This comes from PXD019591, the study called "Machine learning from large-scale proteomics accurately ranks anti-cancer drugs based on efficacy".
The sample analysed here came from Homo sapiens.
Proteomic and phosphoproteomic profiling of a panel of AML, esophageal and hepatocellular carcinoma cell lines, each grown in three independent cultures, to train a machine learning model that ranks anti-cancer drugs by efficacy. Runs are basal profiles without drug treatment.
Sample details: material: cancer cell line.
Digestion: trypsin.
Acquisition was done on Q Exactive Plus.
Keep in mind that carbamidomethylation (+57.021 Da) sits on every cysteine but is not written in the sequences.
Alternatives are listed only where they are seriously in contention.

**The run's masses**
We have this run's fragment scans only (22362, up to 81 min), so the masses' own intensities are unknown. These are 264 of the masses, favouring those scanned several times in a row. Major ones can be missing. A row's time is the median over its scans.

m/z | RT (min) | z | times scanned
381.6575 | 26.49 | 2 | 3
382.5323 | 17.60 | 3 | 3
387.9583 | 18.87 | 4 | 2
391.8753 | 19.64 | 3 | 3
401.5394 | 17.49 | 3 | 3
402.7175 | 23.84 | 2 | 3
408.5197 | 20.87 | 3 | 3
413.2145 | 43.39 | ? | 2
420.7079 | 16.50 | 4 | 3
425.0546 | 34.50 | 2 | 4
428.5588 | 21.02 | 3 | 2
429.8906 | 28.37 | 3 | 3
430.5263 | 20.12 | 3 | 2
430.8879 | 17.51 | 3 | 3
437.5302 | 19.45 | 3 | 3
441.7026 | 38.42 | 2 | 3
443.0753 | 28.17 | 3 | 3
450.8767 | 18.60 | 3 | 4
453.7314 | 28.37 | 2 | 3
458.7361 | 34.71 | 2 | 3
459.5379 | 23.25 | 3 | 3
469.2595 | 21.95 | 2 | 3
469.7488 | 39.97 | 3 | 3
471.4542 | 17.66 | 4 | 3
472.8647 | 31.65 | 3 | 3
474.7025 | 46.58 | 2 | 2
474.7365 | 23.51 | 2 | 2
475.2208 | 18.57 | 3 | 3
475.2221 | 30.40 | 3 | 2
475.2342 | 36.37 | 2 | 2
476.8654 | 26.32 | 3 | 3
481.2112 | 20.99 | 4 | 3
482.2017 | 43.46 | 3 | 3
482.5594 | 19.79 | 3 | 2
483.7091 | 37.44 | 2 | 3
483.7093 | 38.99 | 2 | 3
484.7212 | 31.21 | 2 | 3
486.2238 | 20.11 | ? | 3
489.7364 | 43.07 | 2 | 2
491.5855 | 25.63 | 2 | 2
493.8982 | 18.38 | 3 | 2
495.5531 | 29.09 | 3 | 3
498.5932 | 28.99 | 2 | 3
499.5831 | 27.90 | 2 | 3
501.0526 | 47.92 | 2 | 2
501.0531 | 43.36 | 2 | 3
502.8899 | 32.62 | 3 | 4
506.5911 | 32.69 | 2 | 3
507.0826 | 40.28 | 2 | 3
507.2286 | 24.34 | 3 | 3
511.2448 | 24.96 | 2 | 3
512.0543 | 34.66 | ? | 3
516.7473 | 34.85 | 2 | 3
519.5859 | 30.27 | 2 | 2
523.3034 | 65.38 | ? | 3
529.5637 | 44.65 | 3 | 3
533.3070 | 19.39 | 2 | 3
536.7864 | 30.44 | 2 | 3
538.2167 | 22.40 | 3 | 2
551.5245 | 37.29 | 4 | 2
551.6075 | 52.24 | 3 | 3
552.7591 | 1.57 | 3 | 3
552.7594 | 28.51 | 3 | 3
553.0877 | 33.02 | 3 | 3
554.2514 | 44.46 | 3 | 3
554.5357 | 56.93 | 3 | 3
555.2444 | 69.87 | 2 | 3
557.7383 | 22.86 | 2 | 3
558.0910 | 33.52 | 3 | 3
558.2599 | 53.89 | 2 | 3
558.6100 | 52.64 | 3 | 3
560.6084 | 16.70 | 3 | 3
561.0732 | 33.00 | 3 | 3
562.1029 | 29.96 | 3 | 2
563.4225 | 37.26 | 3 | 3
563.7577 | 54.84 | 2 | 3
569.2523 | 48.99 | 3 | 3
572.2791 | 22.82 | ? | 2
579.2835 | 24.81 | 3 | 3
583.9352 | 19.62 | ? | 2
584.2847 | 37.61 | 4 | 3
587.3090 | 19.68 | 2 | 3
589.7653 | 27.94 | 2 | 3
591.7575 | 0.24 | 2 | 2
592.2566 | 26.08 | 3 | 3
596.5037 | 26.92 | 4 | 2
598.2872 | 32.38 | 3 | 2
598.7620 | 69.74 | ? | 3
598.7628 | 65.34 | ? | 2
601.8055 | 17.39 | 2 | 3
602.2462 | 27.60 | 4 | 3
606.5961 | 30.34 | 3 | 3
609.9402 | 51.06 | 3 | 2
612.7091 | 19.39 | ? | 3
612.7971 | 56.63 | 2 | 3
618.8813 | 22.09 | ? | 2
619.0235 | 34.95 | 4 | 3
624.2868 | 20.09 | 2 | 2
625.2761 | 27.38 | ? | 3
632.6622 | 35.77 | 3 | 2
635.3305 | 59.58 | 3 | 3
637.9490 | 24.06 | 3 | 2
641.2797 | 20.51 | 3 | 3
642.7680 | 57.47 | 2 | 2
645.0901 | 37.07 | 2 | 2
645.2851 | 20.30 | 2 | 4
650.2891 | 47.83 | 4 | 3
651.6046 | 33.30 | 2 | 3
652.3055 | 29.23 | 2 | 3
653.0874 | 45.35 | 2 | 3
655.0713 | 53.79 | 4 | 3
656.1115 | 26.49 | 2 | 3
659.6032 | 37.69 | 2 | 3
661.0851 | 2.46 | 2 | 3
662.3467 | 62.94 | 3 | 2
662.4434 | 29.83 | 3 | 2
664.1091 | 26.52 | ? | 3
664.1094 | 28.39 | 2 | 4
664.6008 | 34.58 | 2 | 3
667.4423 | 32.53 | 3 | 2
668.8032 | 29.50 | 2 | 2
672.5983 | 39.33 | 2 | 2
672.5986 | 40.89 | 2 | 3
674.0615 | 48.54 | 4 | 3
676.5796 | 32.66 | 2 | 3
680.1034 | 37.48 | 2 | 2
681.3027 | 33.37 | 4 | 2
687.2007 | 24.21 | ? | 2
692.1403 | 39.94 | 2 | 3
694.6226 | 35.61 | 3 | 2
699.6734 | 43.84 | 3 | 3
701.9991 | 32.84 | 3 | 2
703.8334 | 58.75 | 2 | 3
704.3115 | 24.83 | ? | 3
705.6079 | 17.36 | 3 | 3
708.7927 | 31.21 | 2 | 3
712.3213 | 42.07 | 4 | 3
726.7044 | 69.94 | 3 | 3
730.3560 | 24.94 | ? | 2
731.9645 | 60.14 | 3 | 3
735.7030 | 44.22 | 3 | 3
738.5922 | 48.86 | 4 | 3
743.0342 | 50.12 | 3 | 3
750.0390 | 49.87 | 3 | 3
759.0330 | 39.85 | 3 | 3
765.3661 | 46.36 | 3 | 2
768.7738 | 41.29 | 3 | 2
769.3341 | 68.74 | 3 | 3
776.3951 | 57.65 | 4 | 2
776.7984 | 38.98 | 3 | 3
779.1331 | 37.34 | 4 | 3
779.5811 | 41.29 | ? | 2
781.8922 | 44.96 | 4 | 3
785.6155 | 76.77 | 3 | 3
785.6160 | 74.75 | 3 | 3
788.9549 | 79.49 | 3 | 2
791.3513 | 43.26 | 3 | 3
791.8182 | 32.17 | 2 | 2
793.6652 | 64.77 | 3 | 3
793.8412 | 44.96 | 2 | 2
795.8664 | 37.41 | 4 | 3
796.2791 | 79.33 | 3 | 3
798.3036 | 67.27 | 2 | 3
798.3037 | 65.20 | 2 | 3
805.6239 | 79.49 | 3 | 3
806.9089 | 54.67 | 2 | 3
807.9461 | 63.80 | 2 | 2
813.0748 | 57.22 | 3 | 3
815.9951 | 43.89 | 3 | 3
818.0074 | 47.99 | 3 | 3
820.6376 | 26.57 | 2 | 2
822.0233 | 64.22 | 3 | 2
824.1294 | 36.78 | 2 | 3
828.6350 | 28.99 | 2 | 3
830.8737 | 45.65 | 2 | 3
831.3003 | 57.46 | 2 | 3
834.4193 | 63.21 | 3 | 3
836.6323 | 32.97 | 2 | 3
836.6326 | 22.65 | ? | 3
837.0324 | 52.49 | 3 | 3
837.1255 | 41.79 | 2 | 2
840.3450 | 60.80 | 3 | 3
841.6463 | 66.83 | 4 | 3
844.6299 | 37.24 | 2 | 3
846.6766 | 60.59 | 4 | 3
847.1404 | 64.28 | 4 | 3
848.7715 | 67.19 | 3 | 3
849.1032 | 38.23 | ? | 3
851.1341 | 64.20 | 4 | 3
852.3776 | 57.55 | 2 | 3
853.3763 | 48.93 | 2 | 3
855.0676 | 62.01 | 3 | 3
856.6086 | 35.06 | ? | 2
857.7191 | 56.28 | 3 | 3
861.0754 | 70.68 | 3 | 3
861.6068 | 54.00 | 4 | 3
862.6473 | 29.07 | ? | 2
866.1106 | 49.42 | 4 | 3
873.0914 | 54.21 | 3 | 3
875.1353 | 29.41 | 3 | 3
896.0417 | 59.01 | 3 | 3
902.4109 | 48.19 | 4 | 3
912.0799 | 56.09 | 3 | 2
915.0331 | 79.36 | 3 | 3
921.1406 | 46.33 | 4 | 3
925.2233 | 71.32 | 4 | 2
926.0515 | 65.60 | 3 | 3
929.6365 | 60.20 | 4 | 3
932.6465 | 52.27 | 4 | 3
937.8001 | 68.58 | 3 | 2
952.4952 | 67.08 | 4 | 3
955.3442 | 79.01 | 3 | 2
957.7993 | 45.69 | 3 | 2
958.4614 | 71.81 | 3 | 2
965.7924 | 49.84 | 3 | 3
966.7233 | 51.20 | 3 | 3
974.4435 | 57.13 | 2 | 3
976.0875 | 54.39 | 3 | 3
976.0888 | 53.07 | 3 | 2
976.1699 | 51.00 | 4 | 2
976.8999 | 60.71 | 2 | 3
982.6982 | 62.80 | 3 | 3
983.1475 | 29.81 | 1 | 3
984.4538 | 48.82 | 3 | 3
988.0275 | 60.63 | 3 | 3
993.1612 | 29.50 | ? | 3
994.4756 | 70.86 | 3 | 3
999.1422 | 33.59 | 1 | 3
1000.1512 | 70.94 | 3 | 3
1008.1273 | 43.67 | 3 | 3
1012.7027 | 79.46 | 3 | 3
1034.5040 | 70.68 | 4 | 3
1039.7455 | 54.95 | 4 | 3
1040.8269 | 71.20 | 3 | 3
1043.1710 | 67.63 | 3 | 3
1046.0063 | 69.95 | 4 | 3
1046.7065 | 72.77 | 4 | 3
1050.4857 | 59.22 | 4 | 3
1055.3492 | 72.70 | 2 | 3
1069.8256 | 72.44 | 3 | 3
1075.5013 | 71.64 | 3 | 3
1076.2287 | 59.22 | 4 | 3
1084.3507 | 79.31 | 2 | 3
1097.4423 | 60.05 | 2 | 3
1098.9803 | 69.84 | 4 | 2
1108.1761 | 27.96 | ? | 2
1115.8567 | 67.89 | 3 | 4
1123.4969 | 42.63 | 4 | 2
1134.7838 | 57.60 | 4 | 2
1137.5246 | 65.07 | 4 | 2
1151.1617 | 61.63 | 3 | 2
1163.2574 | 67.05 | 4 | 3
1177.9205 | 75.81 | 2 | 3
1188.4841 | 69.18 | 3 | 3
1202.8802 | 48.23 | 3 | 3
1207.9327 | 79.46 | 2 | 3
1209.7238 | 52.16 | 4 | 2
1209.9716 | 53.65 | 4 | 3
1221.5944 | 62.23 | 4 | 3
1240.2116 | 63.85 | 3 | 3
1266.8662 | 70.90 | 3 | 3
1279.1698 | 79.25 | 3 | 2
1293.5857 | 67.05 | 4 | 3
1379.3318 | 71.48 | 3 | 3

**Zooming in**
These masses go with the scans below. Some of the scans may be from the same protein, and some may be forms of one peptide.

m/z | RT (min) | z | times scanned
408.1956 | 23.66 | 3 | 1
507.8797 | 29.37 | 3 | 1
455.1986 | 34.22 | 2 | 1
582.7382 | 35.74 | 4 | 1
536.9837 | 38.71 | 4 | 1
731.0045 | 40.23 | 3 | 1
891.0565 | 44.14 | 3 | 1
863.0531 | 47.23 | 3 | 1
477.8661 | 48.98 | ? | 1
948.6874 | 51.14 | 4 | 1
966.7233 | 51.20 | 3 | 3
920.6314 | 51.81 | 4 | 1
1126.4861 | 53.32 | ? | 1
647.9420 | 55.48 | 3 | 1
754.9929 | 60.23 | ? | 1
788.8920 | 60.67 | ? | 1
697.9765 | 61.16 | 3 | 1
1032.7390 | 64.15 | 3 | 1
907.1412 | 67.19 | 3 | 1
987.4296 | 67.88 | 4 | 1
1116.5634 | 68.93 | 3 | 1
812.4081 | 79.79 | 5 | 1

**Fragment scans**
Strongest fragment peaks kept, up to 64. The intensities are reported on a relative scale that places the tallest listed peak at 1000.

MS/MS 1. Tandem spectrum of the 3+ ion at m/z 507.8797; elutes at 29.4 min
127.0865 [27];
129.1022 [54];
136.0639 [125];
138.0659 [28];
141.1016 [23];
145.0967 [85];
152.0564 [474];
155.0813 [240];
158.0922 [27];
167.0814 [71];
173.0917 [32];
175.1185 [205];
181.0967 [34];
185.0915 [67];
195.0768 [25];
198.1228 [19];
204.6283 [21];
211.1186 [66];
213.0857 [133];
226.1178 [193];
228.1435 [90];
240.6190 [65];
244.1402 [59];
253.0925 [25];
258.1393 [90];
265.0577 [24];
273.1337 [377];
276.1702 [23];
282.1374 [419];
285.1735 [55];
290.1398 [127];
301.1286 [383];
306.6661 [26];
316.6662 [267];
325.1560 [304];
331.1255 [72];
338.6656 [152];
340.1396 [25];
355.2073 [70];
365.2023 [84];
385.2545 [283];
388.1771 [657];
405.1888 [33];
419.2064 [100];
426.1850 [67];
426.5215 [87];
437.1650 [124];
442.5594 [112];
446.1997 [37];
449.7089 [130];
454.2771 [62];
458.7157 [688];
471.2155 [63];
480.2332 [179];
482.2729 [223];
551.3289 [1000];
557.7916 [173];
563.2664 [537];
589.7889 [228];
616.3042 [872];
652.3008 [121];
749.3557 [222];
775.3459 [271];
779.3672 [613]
Match: ARHDT[Phospho]PDPS[Phospho]PLR [almost certain]
Peak annotations: 158.0922 -> y1-NH3; 175.1185 -> y1; 211.1186 -> b2-NH3; 228.1435 -> b2; 240.6190 -> b4++; 276.1702 -> y5-H3PO4++; 282.1374 -> b5-H3PO4++; 325.1560 -> y5++; 331.1255 -> b5++; 365.2023 -> b3; 385.2545 -> y3; 388.1771 -> b7-H3PO4++; 437.1650 -> b7++; 454.2771 -> y4-H3PO4; 480.2332 -> b4; 551.3289 -> y5-H3PO4; 563.2664 -> b5-H3PO4; 775.3459 -> b7-H3PO4

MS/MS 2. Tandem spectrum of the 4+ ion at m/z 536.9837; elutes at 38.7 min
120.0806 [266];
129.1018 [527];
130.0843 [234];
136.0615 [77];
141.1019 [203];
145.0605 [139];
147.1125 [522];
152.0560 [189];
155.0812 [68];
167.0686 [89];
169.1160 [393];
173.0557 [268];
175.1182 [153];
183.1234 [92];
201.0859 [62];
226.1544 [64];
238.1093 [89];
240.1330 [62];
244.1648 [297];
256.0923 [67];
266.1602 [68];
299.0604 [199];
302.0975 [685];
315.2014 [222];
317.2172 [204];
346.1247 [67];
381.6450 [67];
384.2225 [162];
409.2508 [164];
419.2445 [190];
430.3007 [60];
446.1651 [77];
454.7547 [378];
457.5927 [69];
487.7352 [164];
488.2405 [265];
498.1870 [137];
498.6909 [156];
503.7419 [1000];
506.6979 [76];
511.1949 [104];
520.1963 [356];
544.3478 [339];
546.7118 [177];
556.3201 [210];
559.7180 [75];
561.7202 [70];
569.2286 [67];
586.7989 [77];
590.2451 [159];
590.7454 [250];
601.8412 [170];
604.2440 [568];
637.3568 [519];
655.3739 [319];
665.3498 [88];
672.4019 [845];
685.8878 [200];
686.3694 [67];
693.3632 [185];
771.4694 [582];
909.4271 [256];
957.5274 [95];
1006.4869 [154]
Match: KHS[Phospho]EEAEFTPPLKCS[Phospho]PK [highly likely]
Peak annotations: 120.0806 -> imm. F; 129.1018 -> y1-H2O; 130.0843 -> y1-NH3; 145.0605 -> b3+++; 147.1125 -> y1; 226.1544 -> y2-H2O; 244.1648 -> y2; 266.1602 -> b2; 346.1247 -> b5++; 381.6450 -> b6++; 446.1651 -> b7++; 454.7547 -> y8-H3PO4++; 503.7419 -> y8++; 909.4271 -> y7; 1006.4869 -> y8

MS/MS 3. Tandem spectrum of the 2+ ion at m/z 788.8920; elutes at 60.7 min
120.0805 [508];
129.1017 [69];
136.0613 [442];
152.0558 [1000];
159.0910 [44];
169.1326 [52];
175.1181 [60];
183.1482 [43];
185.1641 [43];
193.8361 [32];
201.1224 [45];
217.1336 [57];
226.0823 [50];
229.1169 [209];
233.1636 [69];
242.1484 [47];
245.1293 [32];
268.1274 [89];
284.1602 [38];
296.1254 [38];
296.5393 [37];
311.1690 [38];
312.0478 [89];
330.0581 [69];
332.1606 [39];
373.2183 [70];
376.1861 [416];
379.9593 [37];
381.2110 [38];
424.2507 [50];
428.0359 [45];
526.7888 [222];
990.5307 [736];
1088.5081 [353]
Match: IDFIPVS[Phospho]PAPSPTR [more likely than not] or IDFIPVSPAPS[Phospho]PTR [less likely]
These differ only in where the modification sits.
Peak annotations (first sequence): 120.0805 -> imm. F; 175.1181 -> y1; 201.1224 -> a2; 229.1169 -> b2; 373.2183 -> y3; 376.1861 -> b3; 990.5307 -> y10-H3PO4; 1088.5081 -> y10

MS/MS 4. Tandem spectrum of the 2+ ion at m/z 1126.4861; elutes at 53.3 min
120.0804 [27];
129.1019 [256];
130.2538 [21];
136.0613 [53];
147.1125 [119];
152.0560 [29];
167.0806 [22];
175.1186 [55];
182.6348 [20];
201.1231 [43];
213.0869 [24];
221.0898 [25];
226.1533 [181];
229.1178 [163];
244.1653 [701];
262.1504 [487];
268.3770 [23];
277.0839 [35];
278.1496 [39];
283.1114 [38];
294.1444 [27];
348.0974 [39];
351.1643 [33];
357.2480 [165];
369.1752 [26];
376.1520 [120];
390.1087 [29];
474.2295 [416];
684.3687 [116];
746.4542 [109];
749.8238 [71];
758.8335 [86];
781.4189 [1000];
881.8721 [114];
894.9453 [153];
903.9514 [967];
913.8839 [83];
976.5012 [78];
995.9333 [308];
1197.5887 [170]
Match: S[Phospho]PTPPSS[Phospho]AGLGSNSAPPIPDSR [less likely] or S[Phospho]PT[Phospho]PPSSAGLGSNSAPPIPDSR [less likely] or S[Phospho]PTPPSSAGLGSNS[Phospho]APPIPDSR [less likely] or S[Phospho]PTPPSSAGLGS[Phospho]NSAPPIPDSR [less likely]
These differ only in where the modification sits.
Peak annotations (first sequence): 167.0806 -> b2-H3PO4; 175.1186 -> y1; 262.1504 -> y2; 348.0974 -> b3-H2O; 474.2295 -> y4; 684.3687 -> y6; 781.4189 -> y7; 894.9453 -> y19-H3PO4++; 1197.5887 -> y12

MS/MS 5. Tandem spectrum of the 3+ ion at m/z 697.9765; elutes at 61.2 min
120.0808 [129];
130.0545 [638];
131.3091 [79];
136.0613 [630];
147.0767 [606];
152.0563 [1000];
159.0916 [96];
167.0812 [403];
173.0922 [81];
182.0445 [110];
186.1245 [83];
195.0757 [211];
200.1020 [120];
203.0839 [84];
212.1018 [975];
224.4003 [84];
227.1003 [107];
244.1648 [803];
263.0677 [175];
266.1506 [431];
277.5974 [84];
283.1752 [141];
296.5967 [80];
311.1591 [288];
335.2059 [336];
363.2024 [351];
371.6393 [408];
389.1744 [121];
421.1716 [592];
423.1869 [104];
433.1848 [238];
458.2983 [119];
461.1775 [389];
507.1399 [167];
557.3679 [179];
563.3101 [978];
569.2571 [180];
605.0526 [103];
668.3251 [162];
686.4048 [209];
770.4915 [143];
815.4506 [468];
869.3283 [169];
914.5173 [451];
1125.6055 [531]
Match: DM[Oxidation]DEPS[Phospho]PVPNVEEVTLPK [almost certain]
Peak annotations: 244.1648 -> y2; 263.0677 -> b2; 458.2983 -> y4; 461.1775 -> int. PS[Phospho]PV; 507.1399 -> b4; 557.3679 -> y5; 563.3101 -> y10++; 569.2571 -> int. PNVEE; 668.3251 -> int. PNVEEV; 686.4048 -> y6; 815.4506 -> y7; 869.3283 -> b8-H3PO4; 914.5173 -> y8; 1125.6055 -> y10

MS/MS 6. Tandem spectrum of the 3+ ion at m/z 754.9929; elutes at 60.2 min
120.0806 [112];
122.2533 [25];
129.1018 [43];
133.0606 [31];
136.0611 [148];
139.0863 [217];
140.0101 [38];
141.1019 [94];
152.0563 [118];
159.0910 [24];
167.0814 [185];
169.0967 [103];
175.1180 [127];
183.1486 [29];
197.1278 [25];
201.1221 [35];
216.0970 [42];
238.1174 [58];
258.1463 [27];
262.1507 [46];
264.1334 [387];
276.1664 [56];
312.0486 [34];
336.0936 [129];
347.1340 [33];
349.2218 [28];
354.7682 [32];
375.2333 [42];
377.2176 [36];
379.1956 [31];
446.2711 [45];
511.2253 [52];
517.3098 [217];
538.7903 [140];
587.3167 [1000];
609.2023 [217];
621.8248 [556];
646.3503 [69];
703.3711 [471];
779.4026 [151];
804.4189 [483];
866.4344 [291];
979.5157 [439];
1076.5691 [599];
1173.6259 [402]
Match: AGSPFS[Phospho]PPPSSSS[Phospho]LTGEAAISR [less likely] or AGSPFS[Phospho]PPPSSS[Phospho]SLTGEAAISR [less likely] or AGSPFS[Phospho]PPPSS[Phospho]SSLTGEAAISR [less likely] or AGSPFS[Phospho]PPPS[Phospho]SSSLTGEAAISR [less likely]
These differ only in where the modification sits.
Peak annotations (first sequence): 120.0806 -> imm. F; 175.1180 -> y1; 216.0970 -> b3; 262.1507 -> y2; 375.2333 -> y3; 379.1956 -> int. PPPS; 446.2711 -> y4; 517.3098 -> y5; 609.2023 -> b6-H2O; 646.3503 -> y6; 703.3711 -> y7; 804.4189 -> y8

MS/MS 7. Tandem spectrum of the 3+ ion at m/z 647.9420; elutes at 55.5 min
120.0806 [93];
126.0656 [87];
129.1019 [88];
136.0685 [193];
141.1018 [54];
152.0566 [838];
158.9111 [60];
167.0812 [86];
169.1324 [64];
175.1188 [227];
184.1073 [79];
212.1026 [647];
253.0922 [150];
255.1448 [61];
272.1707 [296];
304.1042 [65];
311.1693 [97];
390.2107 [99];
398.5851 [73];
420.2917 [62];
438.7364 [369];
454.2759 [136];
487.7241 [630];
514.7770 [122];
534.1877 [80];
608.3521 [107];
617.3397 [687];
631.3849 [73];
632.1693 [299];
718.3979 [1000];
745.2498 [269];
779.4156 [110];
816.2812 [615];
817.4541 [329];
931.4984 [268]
Match: HDS[Phospho]PDLAPNVTYS[Phospho]LPR [almost certain]
Peak annotations: 175.1188 -> y1; 184.1073 -> int. PN-CO; 212.1026 -> int. PN; 253.0922 -> b2; 255.1448 -> y2-NH3; 272.1707 -> y2; 311.1693 -> int. PNV; 454.2759 -> y4-H3PO4; 514.7770 -> y9-H3PO4++; 534.1877 -> b5-H3PO4; 617.3397 -> y5-H3PO4; 632.1693 -> b5; 745.2498 -> b6; 816.2812 -> b7; 817.4541 -> y7-H3PO4; 931.4984 -> y8-H3PO4

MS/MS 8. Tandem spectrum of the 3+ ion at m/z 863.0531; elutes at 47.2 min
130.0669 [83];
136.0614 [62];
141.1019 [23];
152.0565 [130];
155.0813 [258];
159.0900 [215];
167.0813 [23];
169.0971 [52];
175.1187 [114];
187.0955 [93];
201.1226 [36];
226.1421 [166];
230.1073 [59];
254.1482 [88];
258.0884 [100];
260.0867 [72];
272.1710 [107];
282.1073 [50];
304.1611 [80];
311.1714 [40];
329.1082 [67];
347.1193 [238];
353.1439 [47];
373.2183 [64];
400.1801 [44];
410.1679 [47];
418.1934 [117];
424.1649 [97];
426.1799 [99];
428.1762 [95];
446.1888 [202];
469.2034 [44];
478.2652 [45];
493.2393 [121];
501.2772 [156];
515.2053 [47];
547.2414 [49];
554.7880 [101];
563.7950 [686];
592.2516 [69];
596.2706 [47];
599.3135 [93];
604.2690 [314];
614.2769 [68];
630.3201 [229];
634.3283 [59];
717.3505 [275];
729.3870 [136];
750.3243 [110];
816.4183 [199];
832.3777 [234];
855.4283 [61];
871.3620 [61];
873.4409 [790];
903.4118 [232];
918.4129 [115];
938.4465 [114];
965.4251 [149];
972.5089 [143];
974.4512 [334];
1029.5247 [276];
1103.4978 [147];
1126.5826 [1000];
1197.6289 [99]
Match: SSGDVPAPCPS[Phospho]PSAAPGVGSVEQTPR [highly likely] or SSGDVPAPCPSPS[Phospho]AAPGVGSVEQTPR [less likely]
These differ only in where the modification sits.
Peak annotations (first sequence): 141.1019 -> int. PA-CO; 155.0813 -> int. PG; 169.0971 -> int. PA; 175.1187 -> y1; 254.1482 -> int. PGV; 258.0884 -> int. PC; 260.0867 -> int. SGD; 272.1710 -> y2; 311.1714 -> int. PGVG; 329.1082 -> b4-H2O; 347.1193 -> b4; 373.2183 -> y3; 418.1934 -> a5; 426.1799 -> int. PAPC; 428.1762 -> b5-H2O; 446.1888 -> b5; 501.2772 -> y4; 554.7880 -> y11-H2O++; 563.7950 -> y11++; 596.2706 -> b7-H2O; 599.3135 -> y12++; 614.2769 -> b7; 630.3201 -> y5; 729.3870 -> y6; 816.4183 -> y7; 855.4283 -> y8-H2O; 871.3620 -> b9; 873.4409 -> y8; 938.4465 -> y19-H3PO4++; 972.5089 -> y9; 1029.5247 -> y10; 1126.5826 -> y11; 1197.6289 -> y12

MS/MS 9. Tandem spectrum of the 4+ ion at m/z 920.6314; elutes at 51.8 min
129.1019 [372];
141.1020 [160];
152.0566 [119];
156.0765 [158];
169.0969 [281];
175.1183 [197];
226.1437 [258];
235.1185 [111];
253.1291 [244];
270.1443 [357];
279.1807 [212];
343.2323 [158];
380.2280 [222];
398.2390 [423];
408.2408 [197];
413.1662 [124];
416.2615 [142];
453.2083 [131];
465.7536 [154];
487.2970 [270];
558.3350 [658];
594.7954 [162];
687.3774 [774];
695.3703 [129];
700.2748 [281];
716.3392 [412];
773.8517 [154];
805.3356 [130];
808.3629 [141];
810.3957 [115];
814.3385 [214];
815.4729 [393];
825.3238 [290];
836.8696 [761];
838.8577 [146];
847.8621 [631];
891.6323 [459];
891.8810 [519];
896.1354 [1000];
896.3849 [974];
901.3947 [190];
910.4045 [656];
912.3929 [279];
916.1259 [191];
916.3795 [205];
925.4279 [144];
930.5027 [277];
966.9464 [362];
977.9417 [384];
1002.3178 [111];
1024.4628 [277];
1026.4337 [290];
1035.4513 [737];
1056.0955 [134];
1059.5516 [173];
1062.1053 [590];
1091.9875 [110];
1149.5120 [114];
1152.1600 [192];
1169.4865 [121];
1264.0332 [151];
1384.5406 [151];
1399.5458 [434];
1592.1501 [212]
Match: no reliable match

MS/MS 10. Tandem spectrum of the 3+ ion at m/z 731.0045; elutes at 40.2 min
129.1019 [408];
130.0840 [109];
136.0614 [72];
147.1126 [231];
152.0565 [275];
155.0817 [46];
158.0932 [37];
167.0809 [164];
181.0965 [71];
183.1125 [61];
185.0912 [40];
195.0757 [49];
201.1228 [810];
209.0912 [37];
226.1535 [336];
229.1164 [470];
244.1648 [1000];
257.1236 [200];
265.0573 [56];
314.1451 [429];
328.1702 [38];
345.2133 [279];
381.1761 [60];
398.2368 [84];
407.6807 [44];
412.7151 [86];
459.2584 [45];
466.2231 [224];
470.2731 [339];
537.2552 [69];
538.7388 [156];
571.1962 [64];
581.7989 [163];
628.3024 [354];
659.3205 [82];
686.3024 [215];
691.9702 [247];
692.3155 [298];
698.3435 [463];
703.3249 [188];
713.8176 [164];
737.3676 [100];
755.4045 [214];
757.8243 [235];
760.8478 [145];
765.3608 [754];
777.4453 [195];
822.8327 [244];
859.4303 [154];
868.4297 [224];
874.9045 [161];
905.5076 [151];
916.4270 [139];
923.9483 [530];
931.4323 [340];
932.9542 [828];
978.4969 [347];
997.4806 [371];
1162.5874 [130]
Match: VEEGGRHPS[Phospho]PCQFTIATPK [almost certain]
Peak annotations: 129.1019 -> y1-H2O; 130.0840 -> y1-NH3; 147.1126 -> y1; 201.1228 -> a2; 226.1535 -> y2-H2O; 229.1164 -> b2; 244.1648 -> y2; 265.0573 -> int. PS[Phospho]; 345.2133 -> y3; 398.2368 -> y4-H2O; 466.2231 -> b9-H3PO4++; 581.7989 -> y10++; 628.3024 -> b6; 698.3435 -> precursor-H3PO4+++; 713.8176 -> y12++; 737.3676 -> a7; 765.3608 -> b7; 777.4453 -> y7; 822.8327 -> b14-H2O++; 868.4297 -> y16-H3PO4++; 874.9045 -> b16-H3PO4++; 905.5076 -> y8; 931.4323 -> b9-H3PO4; 932.9542 -> y17-H3PO4++; 997.4806 -> y18-H3PO4++; 1162.5874 -> y10

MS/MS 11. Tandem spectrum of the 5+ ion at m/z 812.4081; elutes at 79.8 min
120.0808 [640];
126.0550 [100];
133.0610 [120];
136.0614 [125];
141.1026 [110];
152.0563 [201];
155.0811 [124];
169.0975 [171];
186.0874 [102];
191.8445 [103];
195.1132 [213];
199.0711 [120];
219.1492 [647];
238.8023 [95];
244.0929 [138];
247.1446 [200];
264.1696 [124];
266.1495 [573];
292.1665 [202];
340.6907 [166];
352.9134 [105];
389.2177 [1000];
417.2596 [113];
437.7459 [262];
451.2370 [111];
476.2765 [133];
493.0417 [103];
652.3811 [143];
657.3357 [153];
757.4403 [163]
Match: unassigned

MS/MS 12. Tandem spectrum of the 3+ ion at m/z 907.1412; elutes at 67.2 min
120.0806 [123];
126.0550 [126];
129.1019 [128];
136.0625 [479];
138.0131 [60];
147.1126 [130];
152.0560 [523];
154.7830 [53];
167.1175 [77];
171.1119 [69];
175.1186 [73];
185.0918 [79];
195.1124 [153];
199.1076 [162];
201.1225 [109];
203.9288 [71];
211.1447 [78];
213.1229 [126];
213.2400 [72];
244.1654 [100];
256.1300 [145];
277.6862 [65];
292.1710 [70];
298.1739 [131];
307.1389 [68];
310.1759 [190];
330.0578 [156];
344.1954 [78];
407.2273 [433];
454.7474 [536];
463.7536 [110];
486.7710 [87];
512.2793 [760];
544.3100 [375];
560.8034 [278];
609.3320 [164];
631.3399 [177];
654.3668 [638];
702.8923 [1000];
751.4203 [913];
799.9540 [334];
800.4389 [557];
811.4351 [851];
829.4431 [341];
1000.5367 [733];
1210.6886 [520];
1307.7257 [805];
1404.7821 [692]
Match: TPVFVSPTPPPPPPPLPSALS[Phospho]TSSLR [about even] or TPVFVSPTPPPPPPPLPS[Phospho]ALSTSSLR [less likely] or TPVFVSPTPPPPPPPLPSALST[Phospho]SSLR [less likely] or TPVFVSPTPPPPPPPLPSALSTS[Phospho]SLR [less likely]
These differ only in where the modification sits.
Peak annotations (first sequence): 120.0806 -> imm. F; 167.1175 -> int. PP-CO; 171.1119 -> a2; 175.1186 -> y1; 185.0918 -> int. SP; 195.1124 -> int. PP; 199.1076 -> b2; 201.1225 -> int. SL; 211.1447 -> int. PL; 256.1300 -> int. PSA; 298.1739 -> b3; 344.1954 -> int. PVF; 544.3100 -> b5; 631.3399 -> b6; 654.3668 -> y13-H3PO4++; 702.8923 -> y14-H3PO4++; 751.4203 -> y15-H3PO4++; 799.9540 -> y16-H3PO4++; 811.4351 -> b8-H2O; 829.4431 -> b8; 1000.5367 -> y10-H3PO4; 1210.6886 -> y12-H3PO4; 1307.7257 -> y13-H3PO4; 1404.7821 -> y14-H3PO4

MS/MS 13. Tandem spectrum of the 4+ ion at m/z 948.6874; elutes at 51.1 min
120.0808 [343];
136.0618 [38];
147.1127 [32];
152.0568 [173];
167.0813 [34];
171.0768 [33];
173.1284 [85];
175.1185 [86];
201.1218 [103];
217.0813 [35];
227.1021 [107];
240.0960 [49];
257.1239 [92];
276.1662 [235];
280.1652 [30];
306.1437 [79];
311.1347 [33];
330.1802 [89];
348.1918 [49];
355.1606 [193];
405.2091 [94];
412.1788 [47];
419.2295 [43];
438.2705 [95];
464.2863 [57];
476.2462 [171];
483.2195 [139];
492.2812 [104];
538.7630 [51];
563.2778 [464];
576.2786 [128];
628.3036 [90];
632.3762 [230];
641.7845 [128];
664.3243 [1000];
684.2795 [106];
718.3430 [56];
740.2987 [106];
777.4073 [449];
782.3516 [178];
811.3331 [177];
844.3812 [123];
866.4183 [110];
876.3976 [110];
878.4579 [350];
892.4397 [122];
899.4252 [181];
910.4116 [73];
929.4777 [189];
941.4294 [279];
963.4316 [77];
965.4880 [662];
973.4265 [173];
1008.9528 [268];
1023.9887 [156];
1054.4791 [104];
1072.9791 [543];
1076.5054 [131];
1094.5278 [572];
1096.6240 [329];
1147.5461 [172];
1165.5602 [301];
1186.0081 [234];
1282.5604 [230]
Match: LSFASETPLEKEPHS[Phospho]PADQPEQQAESTLTSAETR [about even] or LSFASET[Phospho]PLEKEPHSPADQPEQQAESTLTSAETR [less likely] or LSFAS[Phospho]ETPLEKEPHSPADQPEQQAESTLTSAETR [less likely]
These differ only in where the modification sits.
Peak annotations (first sequence): 120.0808 -> imm. F; 173.1284 -> a2; 175.1185 -> y1; 201.1218 -> b2; 217.0813 -> int. SE; 227.1021 -> int. EP; 257.1239 -> int. QQ; 276.1662 -> y2; 306.1437 -> int. SFA; 330.1802 -> b3-H2O; 348.1918 -> b3; 355.1606 -> int. QPE; 405.2091 -> y3; 412.1788 -> int. PADQ; 419.2295 -> b4; 476.2462 -> y4; 483.2195 -> int. QPEQ; 538.7630 -> y10-H2O++; 563.2778 -> y5; 664.3243 -> y6; 718.3430 -> b7-H2O; 777.4073 -> y7; 876.3976 -> b23+++; 878.4579 -> y8; 965.4880 -> y9; 1008.9528 -> b18++; 1023.9887 -> b19-H3PO4++; 1072.9791 -> b19++; 1094.5278 -> y10; 1147.5461 -> y11-H2O; 1165.5602 -> y11

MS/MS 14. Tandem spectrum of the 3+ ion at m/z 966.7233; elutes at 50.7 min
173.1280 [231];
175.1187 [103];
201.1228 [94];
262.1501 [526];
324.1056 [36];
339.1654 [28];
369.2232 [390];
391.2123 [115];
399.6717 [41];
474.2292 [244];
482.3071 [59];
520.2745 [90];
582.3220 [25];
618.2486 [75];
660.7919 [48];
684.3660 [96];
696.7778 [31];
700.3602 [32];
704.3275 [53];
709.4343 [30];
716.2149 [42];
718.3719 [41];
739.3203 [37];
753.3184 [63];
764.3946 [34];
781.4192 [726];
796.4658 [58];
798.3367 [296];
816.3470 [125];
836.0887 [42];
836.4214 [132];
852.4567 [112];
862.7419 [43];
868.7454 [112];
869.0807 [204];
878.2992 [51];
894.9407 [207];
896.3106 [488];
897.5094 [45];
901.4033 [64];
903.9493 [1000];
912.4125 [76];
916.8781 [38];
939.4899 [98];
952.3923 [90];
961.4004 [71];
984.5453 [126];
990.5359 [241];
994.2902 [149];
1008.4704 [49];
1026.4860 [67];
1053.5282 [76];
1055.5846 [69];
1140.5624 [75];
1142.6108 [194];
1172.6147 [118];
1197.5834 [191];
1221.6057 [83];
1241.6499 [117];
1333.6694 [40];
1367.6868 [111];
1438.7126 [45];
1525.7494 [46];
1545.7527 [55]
Match: S[Phospho]RS[Phospho]RS[Phospho]PT[Phospho]PPSSAGLGSNSAPPIPDSR [more likely than not] or S[Phospho]RS[Phospho]RS[Phospho]PTPPS[Phospho]SAGLGSNSAPPIPDSR [less likely]
These differ only in where the modification sits.
Peak annotations (first sequence): 175.1187 -> y1; 262.1501 -> y2; 324.1056 -> b2; 391.2123 -> y7++; 474.2292 -> y4; 520.2745 -> int. PPIPD; 684.3660 -> y6; 764.3946 -> y7-NH3; 781.4192 -> y7; 852.4567 -> y8; 894.9407 -> y19-H2O++; 903.9493 -> y19++; 939.4899 -> y9; 994.2902 -> b7-H3PO4; 1053.5282 -> y10; 1140.5624 -> y11; 1197.5834 -> y12; 1367.6868 -> y14; 1438.7126 -> y15; 1525.7494 -> y16

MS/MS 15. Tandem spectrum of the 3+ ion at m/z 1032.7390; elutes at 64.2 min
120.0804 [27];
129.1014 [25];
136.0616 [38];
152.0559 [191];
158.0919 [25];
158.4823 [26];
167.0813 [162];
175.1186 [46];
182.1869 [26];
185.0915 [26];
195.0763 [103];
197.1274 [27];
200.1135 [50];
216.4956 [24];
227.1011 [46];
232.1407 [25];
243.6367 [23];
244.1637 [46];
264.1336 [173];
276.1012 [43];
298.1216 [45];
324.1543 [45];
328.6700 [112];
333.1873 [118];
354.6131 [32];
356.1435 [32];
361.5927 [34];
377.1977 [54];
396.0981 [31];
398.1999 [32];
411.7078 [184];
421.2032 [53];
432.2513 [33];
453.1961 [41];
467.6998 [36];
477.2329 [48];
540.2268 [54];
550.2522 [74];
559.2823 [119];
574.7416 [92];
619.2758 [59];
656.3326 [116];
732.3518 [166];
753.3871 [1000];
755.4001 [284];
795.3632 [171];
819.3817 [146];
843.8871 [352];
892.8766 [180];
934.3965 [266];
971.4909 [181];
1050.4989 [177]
Match: LS[Phospho]PPPEESPMS[Phospho]PPPEESPMS[Phospho]PPPEASR [about even] or LSPPPEES[Phospho]PMS[Phospho]PPPEESPMS[Phospho]PPPEASR [less likely] or LS[Phospho]PPPEES[Phospho]PMSPPPEESPMS[Phospho]PPPEASR [less likely]
These differ only in where the modification sits.
Peak annotations (first sequence): 158.0919 -> y1-NH3; 167.0813 -> int. SP-H2O; 175.1186 -> y1; 185.0915 -> int. SP; 227.1011 -> int. PE; 324.1543 -> int. PPE; 328.6700 -> y6++; 333.1873 -> y3; 356.1435 -> int. PEE; 377.1977 -> y7++; 396.0981 -> int. PMS[Phospho]; 411.7078 -> y8-H3PO4++; 453.1961 -> int. PPEE; 477.2329 -> y9-H3PO4++; 540.2268 -> int. PPEES; 550.2522 -> int. PPPEE; 559.2823 -> y5; 574.7416 -> y10++; 656.3326 -> y6; 732.3518 -> b7-H3PO4; 753.3871 -> y7; 795.3632 -> y15-H3PO4++; 819.3817 -> b8-H3PO4; 843.8871 -> y16-H3PO4++; 892.8766 -> y16++; 1050.4989 -> y10-H3PO4

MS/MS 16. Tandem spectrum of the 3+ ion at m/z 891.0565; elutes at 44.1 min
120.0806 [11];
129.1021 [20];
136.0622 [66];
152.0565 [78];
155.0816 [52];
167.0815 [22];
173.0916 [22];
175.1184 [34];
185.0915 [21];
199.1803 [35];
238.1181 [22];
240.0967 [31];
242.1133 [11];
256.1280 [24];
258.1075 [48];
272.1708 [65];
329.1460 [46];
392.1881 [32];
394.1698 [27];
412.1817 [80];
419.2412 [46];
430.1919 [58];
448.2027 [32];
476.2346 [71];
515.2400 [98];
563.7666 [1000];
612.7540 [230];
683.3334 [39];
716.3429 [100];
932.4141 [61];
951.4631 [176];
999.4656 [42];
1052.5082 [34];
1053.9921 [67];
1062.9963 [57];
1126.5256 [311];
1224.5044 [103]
Match: SSTATPGVTSGPSASGTPPSEGGGGS[Phospho]FPR selected as M+1 [more likely than not] or SSTATPGVTSGPSASGTPPS[Phospho]EGGGGSFPR selected as M+1 [less likely]
These differ only in where the modification sits.
Peak annotations (first sequence): 120.0806 -> imm. F; 155.0816 -> int. PG; 167.0815 -> int. PS-H2O; 173.0916 -> int. TA; 175.1184 -> y1; 185.0915 -> int. PS; 238.1181 -> int. TPG-H2O; 242.1133 -> int. SGP; 256.1280 -> int. TPG; 258.1075 -> b3-H2O; 272.1708 -> y2; 329.1460 -> b4-H2O; 419.2412 -> y3; 430.1919 -> b5-H2O; 448.2027 -> b5; 515.2400 -> y11-H3PO4++; 563.7666 -> y12-H3PO4++; 612.7540 -> y12++; 683.3334 -> b8-H2O; 716.3429 -> y8-H3PO4; 932.4141 -> y10-H3PO4; 1062.9963 -> y24-H3PO4++; 1126.5256 -> y12-H3PO4; 1224.5044 -> y12

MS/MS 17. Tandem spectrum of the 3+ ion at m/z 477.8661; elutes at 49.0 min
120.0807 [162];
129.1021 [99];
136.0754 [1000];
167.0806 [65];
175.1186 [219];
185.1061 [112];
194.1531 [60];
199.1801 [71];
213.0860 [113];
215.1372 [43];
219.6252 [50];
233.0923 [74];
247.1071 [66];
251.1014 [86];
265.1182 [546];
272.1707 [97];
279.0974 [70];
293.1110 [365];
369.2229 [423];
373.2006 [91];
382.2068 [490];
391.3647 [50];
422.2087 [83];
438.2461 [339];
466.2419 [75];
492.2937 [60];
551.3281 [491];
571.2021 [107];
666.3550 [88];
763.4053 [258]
Match: YEYDPDIS[Phospho]PPR [almost certain]
Peak annotations: 136.0754 -> imm. Y; 175.1186 -> y1; 213.0860 -> int. DP; 219.6252 -> y4-H3PO4++; 251.1014 -> int. YD-CO; 265.1182 -> a2; 272.1707 -> y2; 279.0974 -> int. YD; 293.1110 -> b2; 369.2229 -> y3; 382.2068 -> y7-H3PO4++; 438.2461 -> y4-H3PO4; 551.3281 -> y5-H3PO4; 571.2021 -> b4; 666.3550 -> y6-H3PO4; 763.4053 -> y7-H3PO4

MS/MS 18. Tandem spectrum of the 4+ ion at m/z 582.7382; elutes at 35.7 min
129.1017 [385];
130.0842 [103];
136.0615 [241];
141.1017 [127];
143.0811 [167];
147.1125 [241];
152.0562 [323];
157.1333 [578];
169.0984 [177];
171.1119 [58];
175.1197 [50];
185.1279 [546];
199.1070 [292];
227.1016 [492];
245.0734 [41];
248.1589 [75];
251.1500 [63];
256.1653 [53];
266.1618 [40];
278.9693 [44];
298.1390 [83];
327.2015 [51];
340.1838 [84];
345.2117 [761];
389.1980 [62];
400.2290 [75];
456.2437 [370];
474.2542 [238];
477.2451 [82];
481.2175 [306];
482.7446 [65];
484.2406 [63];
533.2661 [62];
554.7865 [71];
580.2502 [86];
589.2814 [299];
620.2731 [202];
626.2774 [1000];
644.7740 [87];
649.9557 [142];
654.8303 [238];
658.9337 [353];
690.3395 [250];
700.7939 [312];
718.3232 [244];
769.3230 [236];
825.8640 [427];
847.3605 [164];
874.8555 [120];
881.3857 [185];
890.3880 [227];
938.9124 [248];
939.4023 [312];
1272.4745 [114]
Match: IAAPELHKGDS[Phospho]DS[Phospho]EEDEPTK [almost certain]
Peak annotations: 129.1017 -> y1-H2O; 130.0842 -> y1-NH3; 147.1125 -> y1; 157.1333 -> a2; 185.1279 -> b2; 248.1589 -> y2; 256.1653 -> b3; 298.1390 -> int. APE; 327.2015 -> y3-H2O; 340.1838 -> int. PEL; 345.2117 -> y3; 456.2437 -> y4-H2O; 474.2542 -> y4; 477.2451 -> int. PELH; 589.2814 -> y5; 718.3232 -> y6; 847.3605 -> y7; 874.8555 -> y15-H3PO4++

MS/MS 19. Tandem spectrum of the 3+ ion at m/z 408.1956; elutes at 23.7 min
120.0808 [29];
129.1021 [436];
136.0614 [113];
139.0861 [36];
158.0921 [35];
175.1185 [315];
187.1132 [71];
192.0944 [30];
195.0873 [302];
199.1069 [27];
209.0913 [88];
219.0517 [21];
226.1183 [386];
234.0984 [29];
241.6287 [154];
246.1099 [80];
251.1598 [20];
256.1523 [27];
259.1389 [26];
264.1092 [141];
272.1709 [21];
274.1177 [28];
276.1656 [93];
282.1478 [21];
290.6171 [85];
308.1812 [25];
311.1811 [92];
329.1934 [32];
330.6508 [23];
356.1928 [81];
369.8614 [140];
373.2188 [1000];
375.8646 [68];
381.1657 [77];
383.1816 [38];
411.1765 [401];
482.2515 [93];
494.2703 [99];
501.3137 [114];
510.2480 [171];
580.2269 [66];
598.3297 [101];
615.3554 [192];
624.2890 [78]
Match: HGS[Phospho]FVNKPTR [almost certain]
Peak annotations: 120.0808 -> imm. F; 158.0921 -> y1-NH3; 175.1185 -> y1; 187.1132 -> y3++; 195.0873 -> b2; 199.1069 -> int. PT; 251.1598 -> y4++; 259.1389 -> y2-NH3; 264.1092 -> b3-H3PO4; 276.1656 -> y2; 308.1812 -> y5++; 356.1928 -> y3-NH3; 373.2188 -> y3; 411.1765 -> b4-H3PO4; 494.2703 -> y9-H3PO4++; 501.3137 -> y4; 510.2480 -> b5-H3PO4; 598.3297 -> y5-NH3; 615.3554 -> y5; 624.2890 -> b6-H3PO4

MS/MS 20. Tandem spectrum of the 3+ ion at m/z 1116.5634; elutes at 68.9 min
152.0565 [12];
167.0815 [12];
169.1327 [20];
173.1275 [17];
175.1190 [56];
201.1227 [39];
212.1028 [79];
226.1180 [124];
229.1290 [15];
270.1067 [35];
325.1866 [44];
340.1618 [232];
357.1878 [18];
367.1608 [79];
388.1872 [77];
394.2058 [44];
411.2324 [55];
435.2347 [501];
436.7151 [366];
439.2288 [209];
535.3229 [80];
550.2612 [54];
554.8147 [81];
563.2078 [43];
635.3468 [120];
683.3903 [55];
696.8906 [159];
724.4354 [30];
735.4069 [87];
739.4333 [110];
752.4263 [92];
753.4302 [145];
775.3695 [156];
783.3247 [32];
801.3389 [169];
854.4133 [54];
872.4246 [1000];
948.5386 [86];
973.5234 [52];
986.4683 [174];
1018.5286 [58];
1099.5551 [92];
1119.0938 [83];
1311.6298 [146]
Match: SLLPNQVPVPQLPVQSATS[Phospho]PDLNPPQDPYR [more likely than not] or SLLPNQVPVPQLPVQSAT[Phospho]SPDLNPPQDPYR [less likely] or SLLPNQVPVPQLPVQS[Phospho]ATSPDLNPPQDPYR [less likely]
These differ only in where the modification sits.
Peak annotations (first sequence): 173.1275 -> a2; 175.1190 -> y1; 201.1227 -> b2; 212.1028 -> int. PN; 226.1180 -> int. PQ; 325.1866 -> int. LPN; 340.1618 -> int. PNQ; 388.1872 -> y6++; 435.2347 -> y3; 436.7151 -> y7++; 439.2288 -> int. PNQV; 535.3229 -> int. PVPQL; 550.2612 -> y4; 635.3468 -> b6-H2O; 724.4354 -> a7; 735.4069 -> b7-NH3; 752.4263 -> b7; 775.3695 -> y6; 854.4133 -> y7-H2O; 872.4246 -> y7; 948.5386 -> b9; 986.4683 -> y8; 1099.5551 -> y9; 1311.6298 -> y11

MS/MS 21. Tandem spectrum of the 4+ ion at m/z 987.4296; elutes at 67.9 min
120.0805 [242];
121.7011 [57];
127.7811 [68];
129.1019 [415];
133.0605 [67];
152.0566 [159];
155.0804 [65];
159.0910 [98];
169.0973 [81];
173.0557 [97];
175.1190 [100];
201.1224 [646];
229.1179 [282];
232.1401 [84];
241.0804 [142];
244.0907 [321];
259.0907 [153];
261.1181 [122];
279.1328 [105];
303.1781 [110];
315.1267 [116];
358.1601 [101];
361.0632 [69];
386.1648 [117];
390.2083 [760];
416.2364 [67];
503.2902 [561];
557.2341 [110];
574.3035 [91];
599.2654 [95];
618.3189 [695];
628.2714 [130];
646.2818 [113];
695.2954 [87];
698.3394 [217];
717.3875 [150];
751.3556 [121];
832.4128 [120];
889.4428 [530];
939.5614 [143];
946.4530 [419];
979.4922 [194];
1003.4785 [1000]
Match: DLETGT[Phospho]VLFEIAKPCVSDQEEDEEEGGGDVDISAGR [less likely] or DLETGTVLFEIAKPCVS[Phospho]DQEEDEEEGGGDVDISAGR [less likely] or DLET[Phospho]GTVLFEIAKPCVSDQEEDEEEGGGDVDISAGR [less likely]
These differ only in where the modification sits.
Peak annotations (first sequence): 120.0805 -> imm. F; 173.0557 -> int. GD; 175.1190 -> y1; 201.1224 -> a2; 229.1179 -> b2; 232.1401 -> y2; 241.0804 -> int. EE-H2O; 244.0907 -> int. DQ; 259.0907 -> int. EE; 303.1781 -> y3; 358.1601 -> b3; 390.2083 -> y4; 503.2902 -> y5; 599.2654 -> b6-H3PO4; 618.3189 -> y6; 698.3394 -> b7-H3PO4; 717.3875 -> y7; 832.4128 -> y8; 889.4428 -> y9; 946.4530 -> y10; 1003.4785 -> y11

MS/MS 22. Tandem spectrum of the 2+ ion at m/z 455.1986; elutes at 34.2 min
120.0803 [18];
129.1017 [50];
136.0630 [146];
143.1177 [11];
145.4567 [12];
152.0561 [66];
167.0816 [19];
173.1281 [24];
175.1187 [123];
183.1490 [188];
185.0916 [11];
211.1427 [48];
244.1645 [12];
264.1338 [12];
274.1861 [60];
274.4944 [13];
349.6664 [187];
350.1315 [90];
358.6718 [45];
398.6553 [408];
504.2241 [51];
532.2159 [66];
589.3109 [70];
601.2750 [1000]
Match: not identified

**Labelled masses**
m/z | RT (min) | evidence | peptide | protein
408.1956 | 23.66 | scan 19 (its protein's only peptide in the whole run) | HGS[Phospho]FVNKPTR | SHC1 (rests on one peptide)
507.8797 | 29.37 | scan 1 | ARHDT[Phospho]PDPS[Phospho]PLR | BUD13
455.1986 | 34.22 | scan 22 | unassigned | -
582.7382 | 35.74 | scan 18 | IAAPELHKGDS[Phospho]DS[Phospho]EEDEPTK | PRCC
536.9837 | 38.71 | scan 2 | KHS[Phospho]EEAEFTPPLKCS[Phospho]PK | POLR1F
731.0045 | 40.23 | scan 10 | VEEGGRHPS[Phospho]PCQFTIATPK | KMT2D
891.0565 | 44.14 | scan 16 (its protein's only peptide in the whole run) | SSTATPGVTSGPSASGTPPSEGGGGS[Phospho]FPR selected as M+1 (site uncertain) | RGL2 (rests on one peptide)
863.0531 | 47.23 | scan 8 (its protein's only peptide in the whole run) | SSGDVPAPCPS[Phospho]PSAAPGVGSVEQTPR (site uncertain) | CDKN1C (rests on one peptide)
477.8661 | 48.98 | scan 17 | YEYDPDIS[Phospho]PPR | BUD13
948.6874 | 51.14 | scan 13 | LSFASETPLEKEPHS[Phospho]PADQPEQQAESTLTSAETR (site uncertain) | ZNF106
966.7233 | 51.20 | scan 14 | S[Phospho]RS[Phospho]RS[Phospho]PT[Phospho]PPSSAGLGSNSAPPIPDSR (site uncertain) | CHERP
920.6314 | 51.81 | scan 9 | unassigned | -
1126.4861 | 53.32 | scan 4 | S[Phospho]PTPPSS[Phospho]AGLGSNSAPPIPDSR (only a guess) | CHERP, if the peptide is right
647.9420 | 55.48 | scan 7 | HDS[Phospho]PDLAPNVTYS[Phospho]LPR | BUD13
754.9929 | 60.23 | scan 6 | AGSPFS[Phospho]PPPSSSS[Phospho]LTGEAAISR (only a guess) | PDLIM2, if the peptide is right
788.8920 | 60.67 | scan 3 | IDFIPVS[Phospho]PAPSPTR (site uncertain) | PABIR1
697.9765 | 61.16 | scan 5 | DM[Oxidation]DEPS[Phospho]PVPNVEEVTLPK | SMARCC2
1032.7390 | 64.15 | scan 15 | LS[Phospho]PPPEESPMS[Phospho]PPPEESPMS[Phospho]PPPEASR (site uncertain) | KMT2D
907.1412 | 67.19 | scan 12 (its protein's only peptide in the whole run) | TPVFVSPTPPPPPPPLPSALS[Phospho]TSSLR (site uncertain) | WASF1 (rests on one peptide)
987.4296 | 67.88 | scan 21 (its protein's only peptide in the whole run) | DLETGT[Phospho]VLFEIAKPCVSDQEEDEEEGGGDVDISAGR (site uncertain) | UNC119B (rests on one peptide)
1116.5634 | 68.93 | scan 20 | SLLPNQVPVPQLPVQSATS[Phospho]PDLNPPQDPYR (site uncertain) | TCF4
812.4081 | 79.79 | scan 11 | unassigned | -

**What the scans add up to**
- Scans 1, 7 and 17: 3 peptides of BUD13 homolog (BUD13, Q9BRD0). These scans cover residues 155-166, 269-284 and 318-328 of its 619 residues.
- Scans 10 and 15: 2 peptides of Histone-lysine N-methyltransferase 2D (KMT2D, O14686). These scans cover residues 572-598 and 3122-3140 of its 5537 residues.